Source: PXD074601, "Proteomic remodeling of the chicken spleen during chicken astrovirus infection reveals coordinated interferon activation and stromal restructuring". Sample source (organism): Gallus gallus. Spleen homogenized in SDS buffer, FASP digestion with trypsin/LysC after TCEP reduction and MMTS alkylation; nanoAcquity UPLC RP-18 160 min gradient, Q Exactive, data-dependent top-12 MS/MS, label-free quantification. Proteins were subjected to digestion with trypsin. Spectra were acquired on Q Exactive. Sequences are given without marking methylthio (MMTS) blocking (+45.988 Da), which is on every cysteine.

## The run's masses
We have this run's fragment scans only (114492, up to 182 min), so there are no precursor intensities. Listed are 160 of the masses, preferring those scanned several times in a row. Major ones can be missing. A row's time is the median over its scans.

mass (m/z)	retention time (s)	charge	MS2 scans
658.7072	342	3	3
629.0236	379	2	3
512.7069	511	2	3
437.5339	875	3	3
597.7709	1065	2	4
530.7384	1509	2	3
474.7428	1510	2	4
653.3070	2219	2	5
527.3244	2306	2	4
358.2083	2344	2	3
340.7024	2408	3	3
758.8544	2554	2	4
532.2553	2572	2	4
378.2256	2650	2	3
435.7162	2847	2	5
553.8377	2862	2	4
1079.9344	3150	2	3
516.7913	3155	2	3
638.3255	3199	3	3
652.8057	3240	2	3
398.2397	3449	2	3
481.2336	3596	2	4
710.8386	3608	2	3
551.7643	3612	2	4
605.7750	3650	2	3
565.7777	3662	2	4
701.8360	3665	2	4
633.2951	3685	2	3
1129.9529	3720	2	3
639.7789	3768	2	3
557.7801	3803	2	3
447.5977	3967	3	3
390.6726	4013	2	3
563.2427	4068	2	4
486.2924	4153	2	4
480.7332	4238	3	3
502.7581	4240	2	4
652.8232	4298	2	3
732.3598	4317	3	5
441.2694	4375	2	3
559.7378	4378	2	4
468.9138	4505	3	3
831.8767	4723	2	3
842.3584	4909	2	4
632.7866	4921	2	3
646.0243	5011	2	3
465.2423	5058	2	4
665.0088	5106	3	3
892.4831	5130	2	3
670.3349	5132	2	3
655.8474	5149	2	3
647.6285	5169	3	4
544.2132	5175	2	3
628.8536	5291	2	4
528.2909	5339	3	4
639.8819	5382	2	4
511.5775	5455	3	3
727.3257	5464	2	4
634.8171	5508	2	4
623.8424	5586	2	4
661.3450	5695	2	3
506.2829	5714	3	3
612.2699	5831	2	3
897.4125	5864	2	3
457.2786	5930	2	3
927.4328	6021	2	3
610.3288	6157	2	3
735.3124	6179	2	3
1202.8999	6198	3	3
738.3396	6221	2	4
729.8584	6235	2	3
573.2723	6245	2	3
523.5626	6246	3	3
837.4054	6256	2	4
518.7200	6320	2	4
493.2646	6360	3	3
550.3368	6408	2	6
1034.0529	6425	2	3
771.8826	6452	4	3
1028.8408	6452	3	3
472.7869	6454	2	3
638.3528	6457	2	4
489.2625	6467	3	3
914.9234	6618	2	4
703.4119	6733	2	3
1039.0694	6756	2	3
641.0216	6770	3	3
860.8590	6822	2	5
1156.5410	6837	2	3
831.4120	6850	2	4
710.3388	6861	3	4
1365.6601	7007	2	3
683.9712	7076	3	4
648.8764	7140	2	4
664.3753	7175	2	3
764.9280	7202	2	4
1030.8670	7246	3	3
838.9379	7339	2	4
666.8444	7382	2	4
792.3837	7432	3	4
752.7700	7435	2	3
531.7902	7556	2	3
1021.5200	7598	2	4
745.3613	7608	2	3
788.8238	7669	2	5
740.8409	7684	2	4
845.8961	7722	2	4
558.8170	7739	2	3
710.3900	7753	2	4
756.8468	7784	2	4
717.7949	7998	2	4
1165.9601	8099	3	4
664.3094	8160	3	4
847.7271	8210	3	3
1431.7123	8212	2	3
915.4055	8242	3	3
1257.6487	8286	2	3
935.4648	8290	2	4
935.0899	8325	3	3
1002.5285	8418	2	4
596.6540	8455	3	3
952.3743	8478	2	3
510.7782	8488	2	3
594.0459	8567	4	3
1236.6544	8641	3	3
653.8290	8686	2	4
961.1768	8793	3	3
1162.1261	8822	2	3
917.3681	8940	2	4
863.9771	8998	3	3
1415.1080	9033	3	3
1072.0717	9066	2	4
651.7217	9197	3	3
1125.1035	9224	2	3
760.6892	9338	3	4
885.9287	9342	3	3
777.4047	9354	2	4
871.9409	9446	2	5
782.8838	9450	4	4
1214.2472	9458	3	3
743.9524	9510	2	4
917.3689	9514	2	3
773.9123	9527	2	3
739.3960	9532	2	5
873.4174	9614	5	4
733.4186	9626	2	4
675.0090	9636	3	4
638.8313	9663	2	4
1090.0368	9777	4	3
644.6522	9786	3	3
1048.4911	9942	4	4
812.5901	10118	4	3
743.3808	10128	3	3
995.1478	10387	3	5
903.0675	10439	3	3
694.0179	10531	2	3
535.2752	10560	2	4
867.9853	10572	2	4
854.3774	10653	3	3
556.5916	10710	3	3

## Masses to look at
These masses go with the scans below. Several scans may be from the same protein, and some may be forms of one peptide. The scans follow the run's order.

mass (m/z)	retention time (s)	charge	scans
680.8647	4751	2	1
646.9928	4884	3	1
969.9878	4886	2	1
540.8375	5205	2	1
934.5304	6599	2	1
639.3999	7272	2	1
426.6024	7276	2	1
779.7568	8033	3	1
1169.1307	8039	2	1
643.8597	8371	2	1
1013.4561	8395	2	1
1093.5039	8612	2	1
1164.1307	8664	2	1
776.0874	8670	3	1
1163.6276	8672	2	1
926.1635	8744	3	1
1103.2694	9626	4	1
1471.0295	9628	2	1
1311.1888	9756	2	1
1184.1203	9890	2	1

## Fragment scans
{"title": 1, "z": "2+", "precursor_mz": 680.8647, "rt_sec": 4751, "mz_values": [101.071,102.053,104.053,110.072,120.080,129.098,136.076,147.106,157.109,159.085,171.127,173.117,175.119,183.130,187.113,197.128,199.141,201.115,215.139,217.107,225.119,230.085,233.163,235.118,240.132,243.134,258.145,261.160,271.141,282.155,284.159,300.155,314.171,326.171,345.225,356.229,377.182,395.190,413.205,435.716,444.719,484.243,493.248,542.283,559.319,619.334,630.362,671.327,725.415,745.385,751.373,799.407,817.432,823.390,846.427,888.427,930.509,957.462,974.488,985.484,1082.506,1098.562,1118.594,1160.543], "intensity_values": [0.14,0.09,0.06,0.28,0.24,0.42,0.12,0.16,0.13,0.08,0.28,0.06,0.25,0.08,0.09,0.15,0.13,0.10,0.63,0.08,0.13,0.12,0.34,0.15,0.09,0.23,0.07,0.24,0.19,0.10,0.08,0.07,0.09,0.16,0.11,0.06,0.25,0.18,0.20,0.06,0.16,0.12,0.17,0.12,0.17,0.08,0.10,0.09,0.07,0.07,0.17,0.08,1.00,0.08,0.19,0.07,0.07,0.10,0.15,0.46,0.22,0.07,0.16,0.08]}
Interpreted peaks:
y(5): 619.334
y(7) +PT: 817.432
y(8) +I: 930.509
y(10) +TS: 1118.594
b(2) +EI: 243.134
y(2)-H2O: 258.145
b(3)-H2O: 326.171
b(4)-H2O: 413.205
a(1): 102.053
a(2): 215.139
int PTT: 300.155
int PTTLE: 542.283
int PTTLEE: 671.327
Leading candidate: EITSIPTTLEEK [90%]

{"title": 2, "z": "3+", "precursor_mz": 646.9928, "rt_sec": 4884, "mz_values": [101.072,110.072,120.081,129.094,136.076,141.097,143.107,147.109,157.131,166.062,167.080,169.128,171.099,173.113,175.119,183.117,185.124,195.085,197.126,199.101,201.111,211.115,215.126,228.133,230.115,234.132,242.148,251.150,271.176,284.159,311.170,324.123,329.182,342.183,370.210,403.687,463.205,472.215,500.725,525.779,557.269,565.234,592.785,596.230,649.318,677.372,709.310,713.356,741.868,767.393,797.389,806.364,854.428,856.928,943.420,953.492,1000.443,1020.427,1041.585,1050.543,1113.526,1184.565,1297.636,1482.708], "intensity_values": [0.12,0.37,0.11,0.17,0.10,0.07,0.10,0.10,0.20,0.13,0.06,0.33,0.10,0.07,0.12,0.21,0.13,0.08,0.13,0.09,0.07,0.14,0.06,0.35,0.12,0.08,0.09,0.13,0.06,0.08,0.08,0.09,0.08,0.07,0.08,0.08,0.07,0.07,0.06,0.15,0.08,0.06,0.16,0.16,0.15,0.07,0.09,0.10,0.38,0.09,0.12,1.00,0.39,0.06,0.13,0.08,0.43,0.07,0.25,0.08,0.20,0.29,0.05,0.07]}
Interpreted peaks:
y(1) +R: 175.119
y(6): 596.230
y(7) +L: 709.310
y(8) +P: 806.364
y(8)(2+): 403.687
y(9) +H: 943.420
y(9)(2+): 472.215
y(10) +G: 1000.443
y(10)(2+): 500.725
y(11) +L: 1113.526
y(11)(2+): 557.269
y(12) +A: 1184.565
y(12)(2+): 592.785
y(13) +I: 1297.636
y(15)(2+) +GA: 713.356
y(16)(2+) +G: 741.868
b(2) +IN: 228.133
b(3) +T: 329.182
y(9)-H2O(2+): 463.205
y(17)-NH3(2+): 797.389
b(3)-H2O: 311.170
int TQ: 230.115
int GAI: 242.148
Q immonium: 101.072
H immonium: 110.072
Leading candidate: INTQGGAIALGHPLGASGCR [99%]

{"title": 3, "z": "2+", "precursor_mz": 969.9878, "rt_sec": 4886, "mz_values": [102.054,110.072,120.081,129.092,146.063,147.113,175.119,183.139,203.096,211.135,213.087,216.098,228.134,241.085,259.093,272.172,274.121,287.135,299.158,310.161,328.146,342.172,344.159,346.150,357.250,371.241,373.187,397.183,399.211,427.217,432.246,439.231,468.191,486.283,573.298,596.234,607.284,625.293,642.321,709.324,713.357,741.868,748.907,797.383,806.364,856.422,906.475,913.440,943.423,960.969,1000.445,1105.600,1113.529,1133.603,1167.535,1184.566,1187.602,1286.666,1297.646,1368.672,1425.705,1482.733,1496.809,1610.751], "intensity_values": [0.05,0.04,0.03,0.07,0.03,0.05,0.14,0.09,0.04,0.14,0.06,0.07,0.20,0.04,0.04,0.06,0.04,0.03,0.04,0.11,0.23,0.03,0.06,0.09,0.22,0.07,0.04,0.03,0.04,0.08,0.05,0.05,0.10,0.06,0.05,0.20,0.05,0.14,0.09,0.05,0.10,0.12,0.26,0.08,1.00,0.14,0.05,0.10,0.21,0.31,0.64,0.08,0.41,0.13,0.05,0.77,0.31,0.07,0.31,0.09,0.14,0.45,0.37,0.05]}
Same neutral mass as scan 2, at another charge and at about the same time. Recurring here: that scan's y(8), y(9), y(10), y(11), y(12), y(13), y(15)(2+) and y(16)(2+).
Interpreted peaks:
y(1) +R: 175.119
y(8): 806.364
y(9) +H: 943.423
y(10) +G: 1000.445
y(11) +L: 1113.529
y(12) +A: 1184.566
y(13) +I: 1297.646
y(15) +GA: 1425.705
y(15)(2+): 713.357
y(16) +G: 1482.733
y(16)(2+): 741.868
y(18)(2+) +TQ: 856.422
y(19)(2+) +N: 913.440
b(2) +IN: 228.134
b(7): 642.321
b(12): 1133.603
y(12)-NH3: 1167.535
y(17)-NH3(2+): 797.383
b(4)-H2O: 439.231
b(7)-NH3: 625.293
int NT: 216.098
int TQG: 287.135
int NTQ: 344.159
H immonium: 110.072
Leading candidate: INTQGGAIALGHPLGASGCR [99%]

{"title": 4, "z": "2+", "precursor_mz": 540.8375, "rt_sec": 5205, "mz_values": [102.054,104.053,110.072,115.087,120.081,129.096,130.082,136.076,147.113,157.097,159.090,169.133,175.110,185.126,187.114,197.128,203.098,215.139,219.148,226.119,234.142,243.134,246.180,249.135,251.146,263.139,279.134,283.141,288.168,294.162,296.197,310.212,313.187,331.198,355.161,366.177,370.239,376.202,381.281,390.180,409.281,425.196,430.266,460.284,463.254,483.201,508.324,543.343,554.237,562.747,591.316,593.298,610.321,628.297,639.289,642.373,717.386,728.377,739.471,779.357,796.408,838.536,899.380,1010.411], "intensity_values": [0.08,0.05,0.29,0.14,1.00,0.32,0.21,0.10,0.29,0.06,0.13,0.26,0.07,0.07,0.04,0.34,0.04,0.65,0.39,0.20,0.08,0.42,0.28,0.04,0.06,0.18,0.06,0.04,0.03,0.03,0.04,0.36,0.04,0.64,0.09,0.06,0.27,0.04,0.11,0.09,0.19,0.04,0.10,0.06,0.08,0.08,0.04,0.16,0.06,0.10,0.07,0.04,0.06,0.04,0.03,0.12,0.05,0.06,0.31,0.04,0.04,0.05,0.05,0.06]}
Interpreted peaks:
y(1) +K: 147.113
y(2) +S: 234.142
y(3) +P: 331.198
y(4) +V: 430.266
y(7) +PVL: 739.471
y(7)(2+): 370.239
y(8) +V: 838.536
b(2) +EI: 243.134
y(3)-H2O: 313.187
a(1): 102.054
a(2): 215.139
int VPV: 296.197
int IVP: 310.212
int IVPV: 409.281
Leading candidate: EIVPVLVPSK [99%]

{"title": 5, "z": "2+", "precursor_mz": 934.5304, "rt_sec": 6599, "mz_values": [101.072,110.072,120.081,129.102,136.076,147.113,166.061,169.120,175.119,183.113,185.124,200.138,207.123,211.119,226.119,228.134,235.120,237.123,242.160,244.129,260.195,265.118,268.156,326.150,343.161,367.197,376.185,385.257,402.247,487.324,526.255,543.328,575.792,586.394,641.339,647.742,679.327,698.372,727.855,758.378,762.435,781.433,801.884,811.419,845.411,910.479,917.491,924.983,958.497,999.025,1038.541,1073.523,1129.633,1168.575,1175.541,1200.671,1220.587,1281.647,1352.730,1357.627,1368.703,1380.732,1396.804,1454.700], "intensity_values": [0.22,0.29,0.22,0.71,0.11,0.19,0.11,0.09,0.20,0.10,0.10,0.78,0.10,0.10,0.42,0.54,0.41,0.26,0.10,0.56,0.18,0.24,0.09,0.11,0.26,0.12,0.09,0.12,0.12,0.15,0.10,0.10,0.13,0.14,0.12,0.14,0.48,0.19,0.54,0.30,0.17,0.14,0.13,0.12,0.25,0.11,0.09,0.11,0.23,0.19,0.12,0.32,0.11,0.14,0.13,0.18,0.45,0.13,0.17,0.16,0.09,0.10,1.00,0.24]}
Interpreted peaks:
y(1) +K: 147.113
y(2) +L: 260.195
y(4) +QV: 487.324
y(5) +V: 586.394
y(10): 1129.633
y(11) +A: 1200.671
y(13) +PV: 1396.804
b(2) +NI: 228.134
b(3) +D: 343.161
b(11): 1168.575
b(12) +L: 1281.647
b(12)(2+): 641.339
b(13) +V: 1380.732
y(1)-H2O: 129.102
b(10)-H2O(2+): 526.255
b(11)-H2O(2+): 575.792
a(2): 200.138
Q immonium: 101.072
Leading candidate: NIDKPVAEDSVLVQVLK at M+1 [99%]

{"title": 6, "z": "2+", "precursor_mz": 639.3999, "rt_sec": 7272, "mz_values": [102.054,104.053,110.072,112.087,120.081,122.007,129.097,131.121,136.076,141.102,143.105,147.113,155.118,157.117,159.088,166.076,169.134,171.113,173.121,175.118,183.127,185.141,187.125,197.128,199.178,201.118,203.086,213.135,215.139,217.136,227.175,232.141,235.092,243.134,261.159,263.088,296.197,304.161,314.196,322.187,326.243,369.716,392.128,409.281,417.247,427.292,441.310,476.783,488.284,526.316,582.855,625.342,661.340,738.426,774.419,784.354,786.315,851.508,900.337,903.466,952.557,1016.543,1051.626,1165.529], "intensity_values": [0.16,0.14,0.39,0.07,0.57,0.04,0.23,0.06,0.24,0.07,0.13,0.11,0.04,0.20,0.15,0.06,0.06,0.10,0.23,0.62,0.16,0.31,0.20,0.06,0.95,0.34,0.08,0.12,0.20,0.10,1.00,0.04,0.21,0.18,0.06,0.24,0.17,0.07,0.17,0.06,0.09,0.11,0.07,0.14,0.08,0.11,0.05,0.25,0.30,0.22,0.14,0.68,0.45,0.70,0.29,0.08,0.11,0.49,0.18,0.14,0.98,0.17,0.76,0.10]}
Interpreted peaks:
y(1) +R: 175.118
y(2) +E: 304.161
y(3) +L: 417.247
y(4) +A: 488.284
y(5) +H: 625.342
y(6) +L: 738.426
y(6)(2+): 369.716
y(7) +L: 851.508
y(8) +T: 952.557
y(8)(2+): 476.783
y(9) +V: 1051.626
y(9)(2+): 526.316
y(10)(2+) +L: 582.855
b(2) +IL: 227.175
b(3) +V: 326.243
b(4) +T: 427.292
b(4)-H2O: 409.281
a(2): 199.178
int TL-H2O: 197.128
int TL: 215.139
int LE: 243.134
int LHA: 322.187
E immonium: 102.054
H immonium: 110.072
R-NH3 immonium: 112.087
Leading candidate: ILVTLLHALER [99%]

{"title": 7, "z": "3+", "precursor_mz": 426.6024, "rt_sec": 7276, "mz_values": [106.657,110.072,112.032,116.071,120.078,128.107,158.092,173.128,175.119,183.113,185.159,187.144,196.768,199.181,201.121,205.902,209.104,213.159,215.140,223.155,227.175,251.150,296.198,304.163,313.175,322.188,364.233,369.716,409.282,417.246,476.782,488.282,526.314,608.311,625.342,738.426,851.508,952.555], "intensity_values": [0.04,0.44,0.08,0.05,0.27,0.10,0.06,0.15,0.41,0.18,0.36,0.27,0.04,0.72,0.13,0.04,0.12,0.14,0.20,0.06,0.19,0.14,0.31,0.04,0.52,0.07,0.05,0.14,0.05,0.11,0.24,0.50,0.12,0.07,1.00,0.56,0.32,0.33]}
The same neutral mass as scan 6, in a different charge state and at about the same time. The peaks in common include scan 6's y(4), y(5), y(6), y(6)(2+), y(7), y(8), y(8)(2+) and y(9)(2+).
Interpreted peaks:
y(1) +R: 175.119
y(2) +E: 304.163
y(3) +L: 417.246
y(4) +A: 488.282
y(5) +H: 625.342
y(5)(2+): 313.175
y(6) +L: 738.426
y(6)(2+): 369.716
y(7) +L: 851.508
y(8) +T: 952.555
y(8)(2+): 476.782
y(9)(2+) +V: 526.314
b(2) +IL: 227.175
y(1)-NH3: 158.092
y(5)-NH3: 608.311
b(4)-H2O: 409.282
a(2): 199.181
int TL-CO: 187.144
int HA: 209.104
int LV: 213.159
int TL: 215.140
int LH-CO: 223.155
int LH: 251.150
int LHA: 322.188
int LLH: 364.233
H immonium: 110.072
Leading candidate: ILVTLLHALER [99%]

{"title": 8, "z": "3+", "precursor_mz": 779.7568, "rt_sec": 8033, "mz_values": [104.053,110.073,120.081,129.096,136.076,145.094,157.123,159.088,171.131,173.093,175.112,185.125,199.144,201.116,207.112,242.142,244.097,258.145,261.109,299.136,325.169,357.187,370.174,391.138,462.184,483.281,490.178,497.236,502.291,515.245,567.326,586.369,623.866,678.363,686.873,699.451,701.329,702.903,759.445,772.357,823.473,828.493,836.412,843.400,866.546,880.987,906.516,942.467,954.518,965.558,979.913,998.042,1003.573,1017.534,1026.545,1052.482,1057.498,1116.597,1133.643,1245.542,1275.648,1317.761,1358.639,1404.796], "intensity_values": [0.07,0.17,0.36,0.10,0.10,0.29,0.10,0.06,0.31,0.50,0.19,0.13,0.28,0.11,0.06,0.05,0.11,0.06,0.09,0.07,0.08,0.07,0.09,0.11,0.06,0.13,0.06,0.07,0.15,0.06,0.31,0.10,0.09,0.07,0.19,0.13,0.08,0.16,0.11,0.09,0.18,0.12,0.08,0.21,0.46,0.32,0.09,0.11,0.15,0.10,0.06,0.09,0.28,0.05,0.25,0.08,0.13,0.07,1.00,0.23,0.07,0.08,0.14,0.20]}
Interpreted peaks:
y(6): 586.369
y(7) +L: 699.451
y(8) +E: 828.493
y(9) +H: 965.558
y(9)(2+): 483.281
y(11) +PA: 1133.643
y(11)(2+): 567.326
y(12)(2+) +L: 623.866
y(13) +A: 1317.761
y(14) +S: 1404.796
y(14)(2+): 702.903
y(15)(2+) +L: 759.445
y(17)(2+) +GA: 823.473
y(18)(2+) +N[Deamidated]: 880.987
y(19)(2+) +F: 954.518
y(20)(2+) +S: 998.042
y(21)(2+) +G: 1026.545
b(2) +TA: 173.093
y(21)-H2O(2+): 1017.534
int IGS: 258.145
H immonium: 110.073
F immonium: 120.081
Leading candidate: TAIGSFN[Deamidated]GALSALPAHELGAAVIR [99%]

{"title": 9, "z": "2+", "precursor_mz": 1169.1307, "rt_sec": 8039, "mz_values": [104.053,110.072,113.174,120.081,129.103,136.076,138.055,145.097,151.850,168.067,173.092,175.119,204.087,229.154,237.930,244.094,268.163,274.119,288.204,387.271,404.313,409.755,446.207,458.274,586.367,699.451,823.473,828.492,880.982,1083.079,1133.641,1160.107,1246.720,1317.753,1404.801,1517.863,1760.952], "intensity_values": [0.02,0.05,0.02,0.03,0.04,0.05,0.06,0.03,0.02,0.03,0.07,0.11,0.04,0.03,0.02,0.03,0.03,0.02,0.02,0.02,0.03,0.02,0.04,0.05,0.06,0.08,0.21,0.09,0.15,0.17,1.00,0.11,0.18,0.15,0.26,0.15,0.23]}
Same neutral mass as scan 8, at another charge and at about the same time. Shared peaks include that scan's y(6), y(7), y(8), y(11), y(13), y(14), y(17)(2+) and y(18)(2+).
Interpreted peaks:
y(1) +R: 175.119
y(2) +I: 288.204
y(3) +V: 387.271
y(6) +GAA: 586.367
y(7) +L: 699.451
y(8) +E: 828.492
y(11) +PAH: 1133.641
y(12) +L: 1246.720
y(13) +A: 1317.753
y(14) +S: 1404.801
y(15) +L: 1517.863
y(17)(2+) +GA: 823.473
y(18) +N[Deamidated]: 1760.952
y(18)(2+): 880.982
y(22)(2+): 1083.079
b(2) +TA: 173.092
b(3)-H2O: 268.163
a(2): 145.097
precursor-H2O(2+): 1160.107
int N[Deamidated]GA: 244.094
H immonium: 110.072
F immonium: 120.081
Leading candidate: TAIGSFN[Deamidated]GALSALPAHELGAAVIR [90%]

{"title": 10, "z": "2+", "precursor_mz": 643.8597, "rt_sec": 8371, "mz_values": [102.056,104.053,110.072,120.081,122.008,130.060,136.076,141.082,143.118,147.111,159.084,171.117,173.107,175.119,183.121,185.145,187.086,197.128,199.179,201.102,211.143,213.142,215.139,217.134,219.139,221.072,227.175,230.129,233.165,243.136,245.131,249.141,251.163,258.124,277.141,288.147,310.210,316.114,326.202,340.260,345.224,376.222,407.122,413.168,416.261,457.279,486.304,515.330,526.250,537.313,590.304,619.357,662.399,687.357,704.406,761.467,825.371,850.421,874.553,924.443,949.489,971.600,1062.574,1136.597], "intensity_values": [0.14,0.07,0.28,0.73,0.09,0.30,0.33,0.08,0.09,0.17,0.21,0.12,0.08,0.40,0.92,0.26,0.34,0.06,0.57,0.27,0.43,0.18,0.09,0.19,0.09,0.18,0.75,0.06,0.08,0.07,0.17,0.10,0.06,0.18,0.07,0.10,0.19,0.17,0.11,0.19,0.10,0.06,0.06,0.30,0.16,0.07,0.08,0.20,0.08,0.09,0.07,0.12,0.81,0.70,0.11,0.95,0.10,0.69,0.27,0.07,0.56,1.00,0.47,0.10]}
Interpreted peaks:
y(1) +R: 175.119
y(3) +AV: 345.224
y(4) +A: 416.261
y(5) +V: 515.330
y(6) +F: 662.399
y(7) +V: 761.467
y(8) +I: 874.553
y(9) +P: 971.600
y(9)(2+): 486.304
b(3) +[Acetyl]-SAD: 316.114
b(4) +P: 413.168
b(5) +I: 526.250
a(1): 102.056
int PIV: 310.210
int PIVF: 457.279
F immonium: 120.081
Leading candidate: [Acetyl]-SADPIVFVAAVR [99%]

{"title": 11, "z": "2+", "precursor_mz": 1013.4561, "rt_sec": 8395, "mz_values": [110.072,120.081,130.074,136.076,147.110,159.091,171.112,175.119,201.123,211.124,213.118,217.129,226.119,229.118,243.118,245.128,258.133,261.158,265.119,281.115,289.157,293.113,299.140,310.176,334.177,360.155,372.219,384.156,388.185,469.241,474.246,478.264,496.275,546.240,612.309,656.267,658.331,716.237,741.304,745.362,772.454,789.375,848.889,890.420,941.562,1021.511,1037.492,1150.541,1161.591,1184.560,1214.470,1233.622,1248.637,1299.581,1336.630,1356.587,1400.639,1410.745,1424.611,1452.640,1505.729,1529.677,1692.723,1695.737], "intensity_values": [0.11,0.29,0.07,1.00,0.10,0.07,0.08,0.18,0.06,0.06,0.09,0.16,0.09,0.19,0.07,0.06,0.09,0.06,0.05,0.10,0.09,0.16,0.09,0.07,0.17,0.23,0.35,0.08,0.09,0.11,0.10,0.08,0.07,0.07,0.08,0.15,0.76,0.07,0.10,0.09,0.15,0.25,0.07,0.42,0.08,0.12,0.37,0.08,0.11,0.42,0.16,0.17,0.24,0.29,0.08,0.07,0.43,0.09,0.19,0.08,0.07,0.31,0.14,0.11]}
Interpreted peaks:
y(1) +R: 175.119
y(4) +PAM: 474.246
y(6) +PS: 658.331
y(7) +M: 789.375
y(8) +T: 890.420
y(9) +F: 1037.492
y(10) +F: 1184.560
y(11) +D: 1299.581
y(12) +T: 1400.639
y(13) +E: 1529.677
y(14) +Y: 1692.723
b(2) +IG: 171.112
b(3) +Y: 334.177
int YE-CO: 265.119
int YE: 293.113
int GYY: 384.156
F immonium: 120.081
Y immonium: 136.076
Leading candidate: IGYYETDFFTMPSPAMR [99%]

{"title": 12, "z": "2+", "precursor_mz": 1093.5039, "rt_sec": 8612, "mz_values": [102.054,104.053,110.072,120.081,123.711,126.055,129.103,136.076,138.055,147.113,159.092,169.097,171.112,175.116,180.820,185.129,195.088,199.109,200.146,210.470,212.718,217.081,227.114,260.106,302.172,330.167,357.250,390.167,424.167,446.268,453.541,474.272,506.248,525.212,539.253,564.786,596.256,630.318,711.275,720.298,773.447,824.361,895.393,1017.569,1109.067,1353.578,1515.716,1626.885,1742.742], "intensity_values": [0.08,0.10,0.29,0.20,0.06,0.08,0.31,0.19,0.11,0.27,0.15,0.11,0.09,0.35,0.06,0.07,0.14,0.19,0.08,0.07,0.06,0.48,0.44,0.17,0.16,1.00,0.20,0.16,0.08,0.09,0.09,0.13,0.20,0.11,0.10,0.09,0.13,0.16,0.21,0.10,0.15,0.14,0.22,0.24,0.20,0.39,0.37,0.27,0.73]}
Interpreted peaks:
y(1) +K: 147.113
y(3) +CQ: 424.167
y(4) +T: 525.212
y(5) +A: 596.256
y(6) +D: 711.275
y(7) +L: 824.361
y(8) +A: 895.393
y(12): 1353.578
y(15) +PEY: 1742.742
b(2) +TD: 217.081
b(3) +L: 330.167
y(1)-H2O: 129.103
a(3): 302.172
int AL: 185.129
int PEY: 390.167
int PEYSGW: 720.298
E immonium: 102.054
Y immonium: 136.076
W immonium: 159.092
Leading candidate: TDLLPEYSGWQALDATCQK at M+1 [99%]

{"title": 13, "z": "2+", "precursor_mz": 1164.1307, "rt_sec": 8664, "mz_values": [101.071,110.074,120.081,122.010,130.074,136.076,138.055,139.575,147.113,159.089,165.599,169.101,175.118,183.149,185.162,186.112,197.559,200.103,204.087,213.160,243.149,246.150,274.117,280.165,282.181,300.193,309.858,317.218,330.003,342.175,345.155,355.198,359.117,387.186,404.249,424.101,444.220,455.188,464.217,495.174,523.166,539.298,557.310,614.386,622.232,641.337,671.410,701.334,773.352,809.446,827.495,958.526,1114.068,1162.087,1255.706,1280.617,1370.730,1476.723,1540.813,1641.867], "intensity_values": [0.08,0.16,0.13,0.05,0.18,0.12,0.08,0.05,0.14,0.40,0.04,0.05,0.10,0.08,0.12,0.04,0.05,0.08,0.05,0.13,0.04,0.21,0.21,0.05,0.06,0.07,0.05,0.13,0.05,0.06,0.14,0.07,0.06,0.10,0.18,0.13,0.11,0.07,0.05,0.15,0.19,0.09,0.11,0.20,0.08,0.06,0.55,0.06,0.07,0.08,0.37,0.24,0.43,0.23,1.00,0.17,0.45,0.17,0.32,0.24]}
Interpreted peaks:
y(1) +K: 147.113
y(3) +AV: 317.218
y(4) +S: 404.249
y(6) +PI: 614.386
y(7) +G: 671.410
y(9) +GV: 827.495
y(10) +M: 958.526
y(13) +PSI: 1255.706
y(14) +D: 1370.730
y(16) +GI: 1540.813
y(17) +T: 1641.867
b(2) +IV: 213.160
b(3) +S: 300.193
b(5) +WA: 557.310
b(3)-H2O: 282.181
b(5)-H2O: 539.298
a(2): 185.162
int AQ: 200.103
int SW: 274.117
int SWA: 345.155
int GPIS: 355.198
int TGID: 387.186
int VSWA: 444.220
Q immonium: 101.071
W immonium: 159.089
Leading candidate: IVSWAQTGIDPSIMGVGPISAVK at M+1 [99%]

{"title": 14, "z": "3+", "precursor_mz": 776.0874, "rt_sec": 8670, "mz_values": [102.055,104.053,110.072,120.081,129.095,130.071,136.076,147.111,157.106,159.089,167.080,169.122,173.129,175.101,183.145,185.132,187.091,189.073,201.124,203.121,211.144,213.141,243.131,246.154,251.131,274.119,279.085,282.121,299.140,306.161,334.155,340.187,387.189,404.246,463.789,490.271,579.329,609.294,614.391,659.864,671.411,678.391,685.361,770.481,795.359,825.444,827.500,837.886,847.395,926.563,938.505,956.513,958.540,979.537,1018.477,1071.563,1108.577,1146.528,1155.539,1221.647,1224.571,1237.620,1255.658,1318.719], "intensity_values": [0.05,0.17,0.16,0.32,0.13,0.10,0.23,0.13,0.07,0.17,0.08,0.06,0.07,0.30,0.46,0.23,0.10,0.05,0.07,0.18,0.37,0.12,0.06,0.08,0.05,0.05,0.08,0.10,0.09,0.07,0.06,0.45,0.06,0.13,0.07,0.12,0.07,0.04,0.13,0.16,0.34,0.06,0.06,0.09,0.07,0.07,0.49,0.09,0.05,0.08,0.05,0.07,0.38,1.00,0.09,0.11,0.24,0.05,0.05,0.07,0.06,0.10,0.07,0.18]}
Interpreted peaks:
y(1) +K: 147.111
y(4) +SAV: 404.246
y(6) +PI: 614.391
y(7) +G: 671.411
y(8) +V: 770.481
y(9) +G: 827.500
y(10) +M: 958.540
b(6): 685.361
b(9) +TGI: 956.513
b(10) +D: 1071.563
b(9)-H2O: 938.505
b(12)-H2O: 1237.620
int TGID: 387.189
M immonium: 104.053
W immonium: 159.089
Leading candidate: IVSWAQTGIDPSIMGVGPISAVK [90%]

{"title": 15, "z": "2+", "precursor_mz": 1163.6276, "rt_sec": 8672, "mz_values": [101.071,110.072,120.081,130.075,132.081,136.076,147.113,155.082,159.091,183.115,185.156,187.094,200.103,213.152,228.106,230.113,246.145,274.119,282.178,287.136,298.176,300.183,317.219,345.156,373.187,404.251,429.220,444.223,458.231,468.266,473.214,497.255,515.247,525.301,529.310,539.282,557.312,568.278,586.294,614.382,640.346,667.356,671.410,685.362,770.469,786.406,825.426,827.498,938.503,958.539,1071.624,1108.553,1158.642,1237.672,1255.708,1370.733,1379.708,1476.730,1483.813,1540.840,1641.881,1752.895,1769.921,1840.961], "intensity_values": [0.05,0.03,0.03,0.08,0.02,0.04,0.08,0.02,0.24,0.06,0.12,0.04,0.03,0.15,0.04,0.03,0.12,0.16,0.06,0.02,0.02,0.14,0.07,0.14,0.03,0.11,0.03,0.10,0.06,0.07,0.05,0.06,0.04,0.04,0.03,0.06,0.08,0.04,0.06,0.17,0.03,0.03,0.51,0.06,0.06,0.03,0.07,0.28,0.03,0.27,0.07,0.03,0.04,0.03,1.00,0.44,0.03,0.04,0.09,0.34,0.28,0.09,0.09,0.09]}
The same neutral mass as scan 14, at another charge and at about the same time. Shared peaks include scan 14's b(6), y(1), y(4), y(6), y(7), y(8), y(9) and y(10).
Interpreted peaks:
y(1) +K: 147.113
y(3) +AV: 317.219
y(4) +S: 404.251
y(6) +PI: 614.382
y(7) +G: 671.410
y(8) +V: 770.469
y(9) +G: 827.498
y(10) +M: 958.539
y(11) +I: 1071.624
y(12) +S: 1158.642
y(13) +P: 1255.708
y(14) +D: 1370.733
y(15) +I: 1483.813
y(16) +G: 1540.840
y(17) +T: 1641.881
y(18) +Q: 1769.921
y(19) +A: 1840.961
b(5): 557.312
b(6) +Q: 685.362
b(7) +T: 786.406
y(18)-NH3: 1752.895
b(3)-H2O: 282.178
b(4)-H2O: 468.266
b(6)-H2O: 667.356
b(8)-H2O: 825.426
b(9)-H2O: 938.503
a(5): 529.310
int GP: 155.082
int AQ: 200.103
int QT: 230.113
int SW: 274.119
int QTG: 287.136
int PSI: 298.176
int SWA: 345.156
int VSW: 373.187
int VSWA: 444.223
int SWAQ: 473.214
Q immonium: 101.071
W immonium: 159.091
Leading candidate: IVSWAQTGIDPSIMGVGPISAVK [99%]

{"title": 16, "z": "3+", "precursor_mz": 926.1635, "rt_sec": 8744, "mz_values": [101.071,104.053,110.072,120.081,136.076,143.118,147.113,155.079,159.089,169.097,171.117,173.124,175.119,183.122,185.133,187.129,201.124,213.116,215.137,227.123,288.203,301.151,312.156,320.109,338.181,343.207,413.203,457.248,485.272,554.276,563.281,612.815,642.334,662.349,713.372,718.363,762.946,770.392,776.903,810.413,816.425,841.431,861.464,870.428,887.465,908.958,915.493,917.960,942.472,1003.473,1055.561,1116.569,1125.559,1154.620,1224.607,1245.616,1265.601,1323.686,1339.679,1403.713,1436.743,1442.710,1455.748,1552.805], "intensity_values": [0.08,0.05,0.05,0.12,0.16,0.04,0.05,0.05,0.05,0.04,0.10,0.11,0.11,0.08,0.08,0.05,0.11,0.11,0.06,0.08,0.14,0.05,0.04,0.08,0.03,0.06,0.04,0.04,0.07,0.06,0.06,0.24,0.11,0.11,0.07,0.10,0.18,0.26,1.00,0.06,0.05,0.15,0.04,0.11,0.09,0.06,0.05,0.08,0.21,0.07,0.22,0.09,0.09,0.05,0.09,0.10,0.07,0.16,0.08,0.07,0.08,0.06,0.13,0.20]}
Interpreted peaks:
y(1) +R: 175.119
y(3) +PA: 343.207
y(4) +N: 457.248
y(6) +GQ: 642.334
y(7) +A: 713.372
y(8) +G: 770.392
y(9) +A: 841.431
y(10) +T: 942.472
y(11) +L: 1055.561
y(12) +V: 1154.620
b(8): 810.413
b(11) +VSE: 1125.559
b(11)(2+): 563.281
b(12) +V: 1224.607
b(12)(2+): 612.815
b(13) +V: 1323.686
b(13)(2+): 662.349
b(11)-H2O(2+): 554.276
int TAGA: 301.151
Q immonium: 101.071
Leading candidate: RAGLGPEEVSEVVLGQVLTAGAGQNPAR at M+1 [95%]

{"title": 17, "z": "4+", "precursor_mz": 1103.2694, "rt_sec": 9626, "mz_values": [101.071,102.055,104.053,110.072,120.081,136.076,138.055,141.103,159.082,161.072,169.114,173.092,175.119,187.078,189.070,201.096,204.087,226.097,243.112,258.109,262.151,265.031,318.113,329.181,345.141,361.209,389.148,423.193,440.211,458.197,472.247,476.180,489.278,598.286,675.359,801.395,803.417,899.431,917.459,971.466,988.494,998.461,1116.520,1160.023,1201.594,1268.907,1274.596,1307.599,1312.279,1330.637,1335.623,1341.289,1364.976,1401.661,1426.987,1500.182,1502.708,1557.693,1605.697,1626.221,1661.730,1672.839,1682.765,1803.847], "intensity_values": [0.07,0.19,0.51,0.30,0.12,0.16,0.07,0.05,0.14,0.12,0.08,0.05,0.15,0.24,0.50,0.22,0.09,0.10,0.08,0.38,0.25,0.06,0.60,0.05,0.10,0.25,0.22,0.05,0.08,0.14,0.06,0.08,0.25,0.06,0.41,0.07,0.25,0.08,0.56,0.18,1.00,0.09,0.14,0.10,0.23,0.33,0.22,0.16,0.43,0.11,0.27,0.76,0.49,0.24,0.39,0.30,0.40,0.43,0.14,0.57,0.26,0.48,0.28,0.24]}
Interpreted peaks:
y(1) +R: 175.119
y(2) +S: 262.151
y(3) +V: 361.209
y(4) +Q: 489.278
y(5) +W: 675.359
y(6) +Q: 803.417
y(7) +N: 917.459
y(8) +A: 988.494
y(10) +NV: 1201.594
y(11) +E: 1330.637
y(12) +A: 1401.661
y(13) +T: 1502.708
y(15) +GI: 1672.839
y(16) +M: 1803.847
y(19)(2+) +QYH: 1116.520
y(26)(2+): 1500.182
y(27)(2+) +D: 1557.693
y(28)(2+) +H: 1626.221
y(29)(2+) +I: 1682.765
y(33)(3+): 1274.596
y(34)(3+) +L: 1312.279
y(35)(3+) +S: 1341.289
y(36)(3+) +A: 1364.976
y(38)(3+) +GE: 1426.987
b(2) +MG: 189.070
b(3) +E: 318.113
b(4) +A: 389.148
b(5) +S: 476.180
b(17)(2+): 899.431
y(4)-NH3: 472.247
y(5)-H2O(2+): 329.181
y(8)-NH3: 971.466
a(2): 161.072
int TA: 173.092
int GEA: 258.109
int QDT: 345.141
int IHDG: 423.193
Q immonium: 101.071
E immonium: 102.055
M immonium: 104.053
H immonium: 110.072
F immonium: 120.081
Y immonium: 136.076
Leading candidate: MGEASLQDTIIHDGLTDAFYQYHMGITAENVANQWQVSR [99%]

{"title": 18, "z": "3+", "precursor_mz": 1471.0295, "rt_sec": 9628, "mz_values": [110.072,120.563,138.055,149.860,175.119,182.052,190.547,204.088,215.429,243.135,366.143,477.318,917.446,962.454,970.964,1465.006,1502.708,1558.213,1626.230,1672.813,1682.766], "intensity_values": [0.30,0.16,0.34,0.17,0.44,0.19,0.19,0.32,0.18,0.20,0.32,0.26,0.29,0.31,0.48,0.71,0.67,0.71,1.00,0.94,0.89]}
Interpreted peaks:
y(1) +R: 175.119
y(7): 917.446
y(13): 1502.708
y(15) +GI: 1672.813
y(17)(2+) +HM: 970.964
y(28)(2+): 1626.230
y(29)(2+) +I: 1682.766
y(17)-NH3(2+): 962.454
precursor-NH3(3+): 1465.006
H immonium: 110.072
Leading candidate: MGEASLQDTIIHDGLTDAFYQYHMGITAENVANQWQVSR at M+1 [55%]; else something else [45%]

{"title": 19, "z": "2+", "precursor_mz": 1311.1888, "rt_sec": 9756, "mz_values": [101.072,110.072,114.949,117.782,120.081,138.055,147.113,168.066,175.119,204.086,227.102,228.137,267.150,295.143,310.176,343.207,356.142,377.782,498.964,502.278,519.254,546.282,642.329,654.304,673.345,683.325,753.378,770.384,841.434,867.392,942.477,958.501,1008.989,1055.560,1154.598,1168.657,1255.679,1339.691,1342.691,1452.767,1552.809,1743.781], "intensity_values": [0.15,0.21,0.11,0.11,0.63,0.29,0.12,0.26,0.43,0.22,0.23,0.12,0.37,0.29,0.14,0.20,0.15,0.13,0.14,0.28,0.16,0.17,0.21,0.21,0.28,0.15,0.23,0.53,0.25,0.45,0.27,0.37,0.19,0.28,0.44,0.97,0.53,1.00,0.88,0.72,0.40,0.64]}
Interpreted peaks:
y(1) +R: 175.119
y(3) +PA: 343.207
y(6) +GQN: 642.329
y(8) +GA: 770.384
y(9) +A: 841.434
y(10) +T: 942.477
y(11) +L: 1055.560
y(14) +GQV: 1339.691
y(15) +L: 1452.767
b(7): 654.304
b(8) +V: 753.378
a(2): 101.072
int PEE: 356.142
Leading candidate: AGLGPEEVSEVVLGQVLTAGAGQNPAR at M+2 [90%]

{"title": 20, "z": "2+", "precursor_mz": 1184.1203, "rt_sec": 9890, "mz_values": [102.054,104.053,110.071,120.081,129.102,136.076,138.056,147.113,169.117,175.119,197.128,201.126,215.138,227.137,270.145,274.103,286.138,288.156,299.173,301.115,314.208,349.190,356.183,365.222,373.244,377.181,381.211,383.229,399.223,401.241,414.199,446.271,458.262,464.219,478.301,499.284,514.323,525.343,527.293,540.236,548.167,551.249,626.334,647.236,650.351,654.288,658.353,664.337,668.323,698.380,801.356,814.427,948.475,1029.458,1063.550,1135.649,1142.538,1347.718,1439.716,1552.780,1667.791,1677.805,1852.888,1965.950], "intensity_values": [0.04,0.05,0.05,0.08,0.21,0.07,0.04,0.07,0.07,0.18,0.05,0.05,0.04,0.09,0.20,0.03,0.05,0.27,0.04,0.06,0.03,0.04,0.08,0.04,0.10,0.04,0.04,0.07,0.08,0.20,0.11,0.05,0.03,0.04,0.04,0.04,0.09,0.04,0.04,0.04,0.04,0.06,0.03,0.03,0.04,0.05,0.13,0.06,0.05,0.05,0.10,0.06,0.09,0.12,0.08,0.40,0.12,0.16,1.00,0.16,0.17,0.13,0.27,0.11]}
Interpreted peaks:
y(1) +R: 175.119
y(3) +SD: 377.181
y(4) +Y: 540.236
y(5) +N: 654.288
y(6) +F: 801.356
y(8) +EV: 1029.458
y(9) +I: 1142.538
y(12) +PLS: 1439.716
y(13) +I: 1552.780
y(16) +GQD: 1852.888
b(3) +SSL: 288.156
b(4) +I: 401.241
b(5) +L: 514.323
b(8) +GQD: 814.427
b(3)-H2O: 270.145
b(4)-H2O: 383.229
a(4): 373.244
int LGQ: 299.173
int GQD: 301.115
int SLI: 314.208
int LGQD: 414.199
E immonium: 102.054
F immonium: 120.081
Y immonium: 136.076
Leading candidate: SSLILGQDIPLSIEVFNYSDR at M+1 [99%]

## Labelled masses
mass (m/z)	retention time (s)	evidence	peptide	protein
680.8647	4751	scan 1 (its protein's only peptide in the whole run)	EITSIPTTLEEK	EPB42 (rests on one peptide)
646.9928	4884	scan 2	INTQGGAIALGHPLGASGCR	ACAT2
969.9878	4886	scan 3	INTQGGAIALGHPLGASGCR	ACAT2
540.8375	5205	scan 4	EIVPVLVPSK	ACAT2
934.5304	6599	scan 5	NIDKPVAEDSVLVQVLK at M+1	FAAH
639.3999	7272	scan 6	ILVTLLHALER	ACAT2
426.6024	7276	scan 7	ILVTLLHALER	ACAT2
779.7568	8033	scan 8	TAIGSFN[Deamidated]GALSALPAHELGAAVIR	ACAT2
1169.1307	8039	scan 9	TAIGSFN[Deamidated]GALSALPAHELGAAVIR	ACAT2
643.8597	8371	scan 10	[Acetyl]-SADPIVFVAAVR	ACAT2
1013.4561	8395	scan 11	IGYYETDFFTMPSPAMR	FAAH
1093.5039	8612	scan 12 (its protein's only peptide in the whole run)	TDLLPEYSGWQALDATCQK at M+1	EPB42 (rests on one peptide)
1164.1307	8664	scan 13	IVSWAQTGIDPSIMGVGPISAVK at M+1	ACAT2
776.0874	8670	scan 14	IVSWAQTGIDPSIMGVGPISAVK	ACAT2
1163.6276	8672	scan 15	IVSWAQTGIDPSIMGVGPISAVK	ACAT2
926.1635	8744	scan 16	RAGLGPEEVSEVVLGQVLTAGAGQNPAR at M+1	ACAT2
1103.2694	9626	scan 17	MGEASLQDTIIHDGLTDAFYQYHMGITAENVANQWQVSR	ACAT2
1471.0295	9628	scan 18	MGEASLQDTIIHDGLTDAFYQYHMGITAENVANQWQVSR at M+1 (uncertain)	ACAT2, if the peptide is right
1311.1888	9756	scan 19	AGLGPEEVSEVVLGQVLTAGAGQNPAR at M+2	ACAT2
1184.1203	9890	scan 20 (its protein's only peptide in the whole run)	SSLILGQDIPLSIEVFNYSDR at M+1	EPB42 (rests on one peptide)

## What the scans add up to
- Scans 1, 12 and 20: 3 peptides of Erythrocyte membrane protein band 4.2 (EPB42, A0A8V0ZY50). These scans cover residues 341-359, 470-481 and 492-512 of its 708 residues.
- Scans 2, 3, 4, 6, 7, 8, 9, 10, 13, 14, 15, 16, 17 and 19: 9 peptides of Acetyl-CoA acetyltransferase 2 (ACAT2, A0A8V0XH76). These scans cover residues 67-102, 107-134, 200-238, 264-273, 343-365 and 405-435 of its 459 residues. Scan 18 may belong here too.
- Scans 5 and 11: 2 peptides of Fatty-acid amide hydrolase 1 (FAAH, A0A8V1A9I7). These scans cover residues 156-172 and 324-340 of its 576 residues.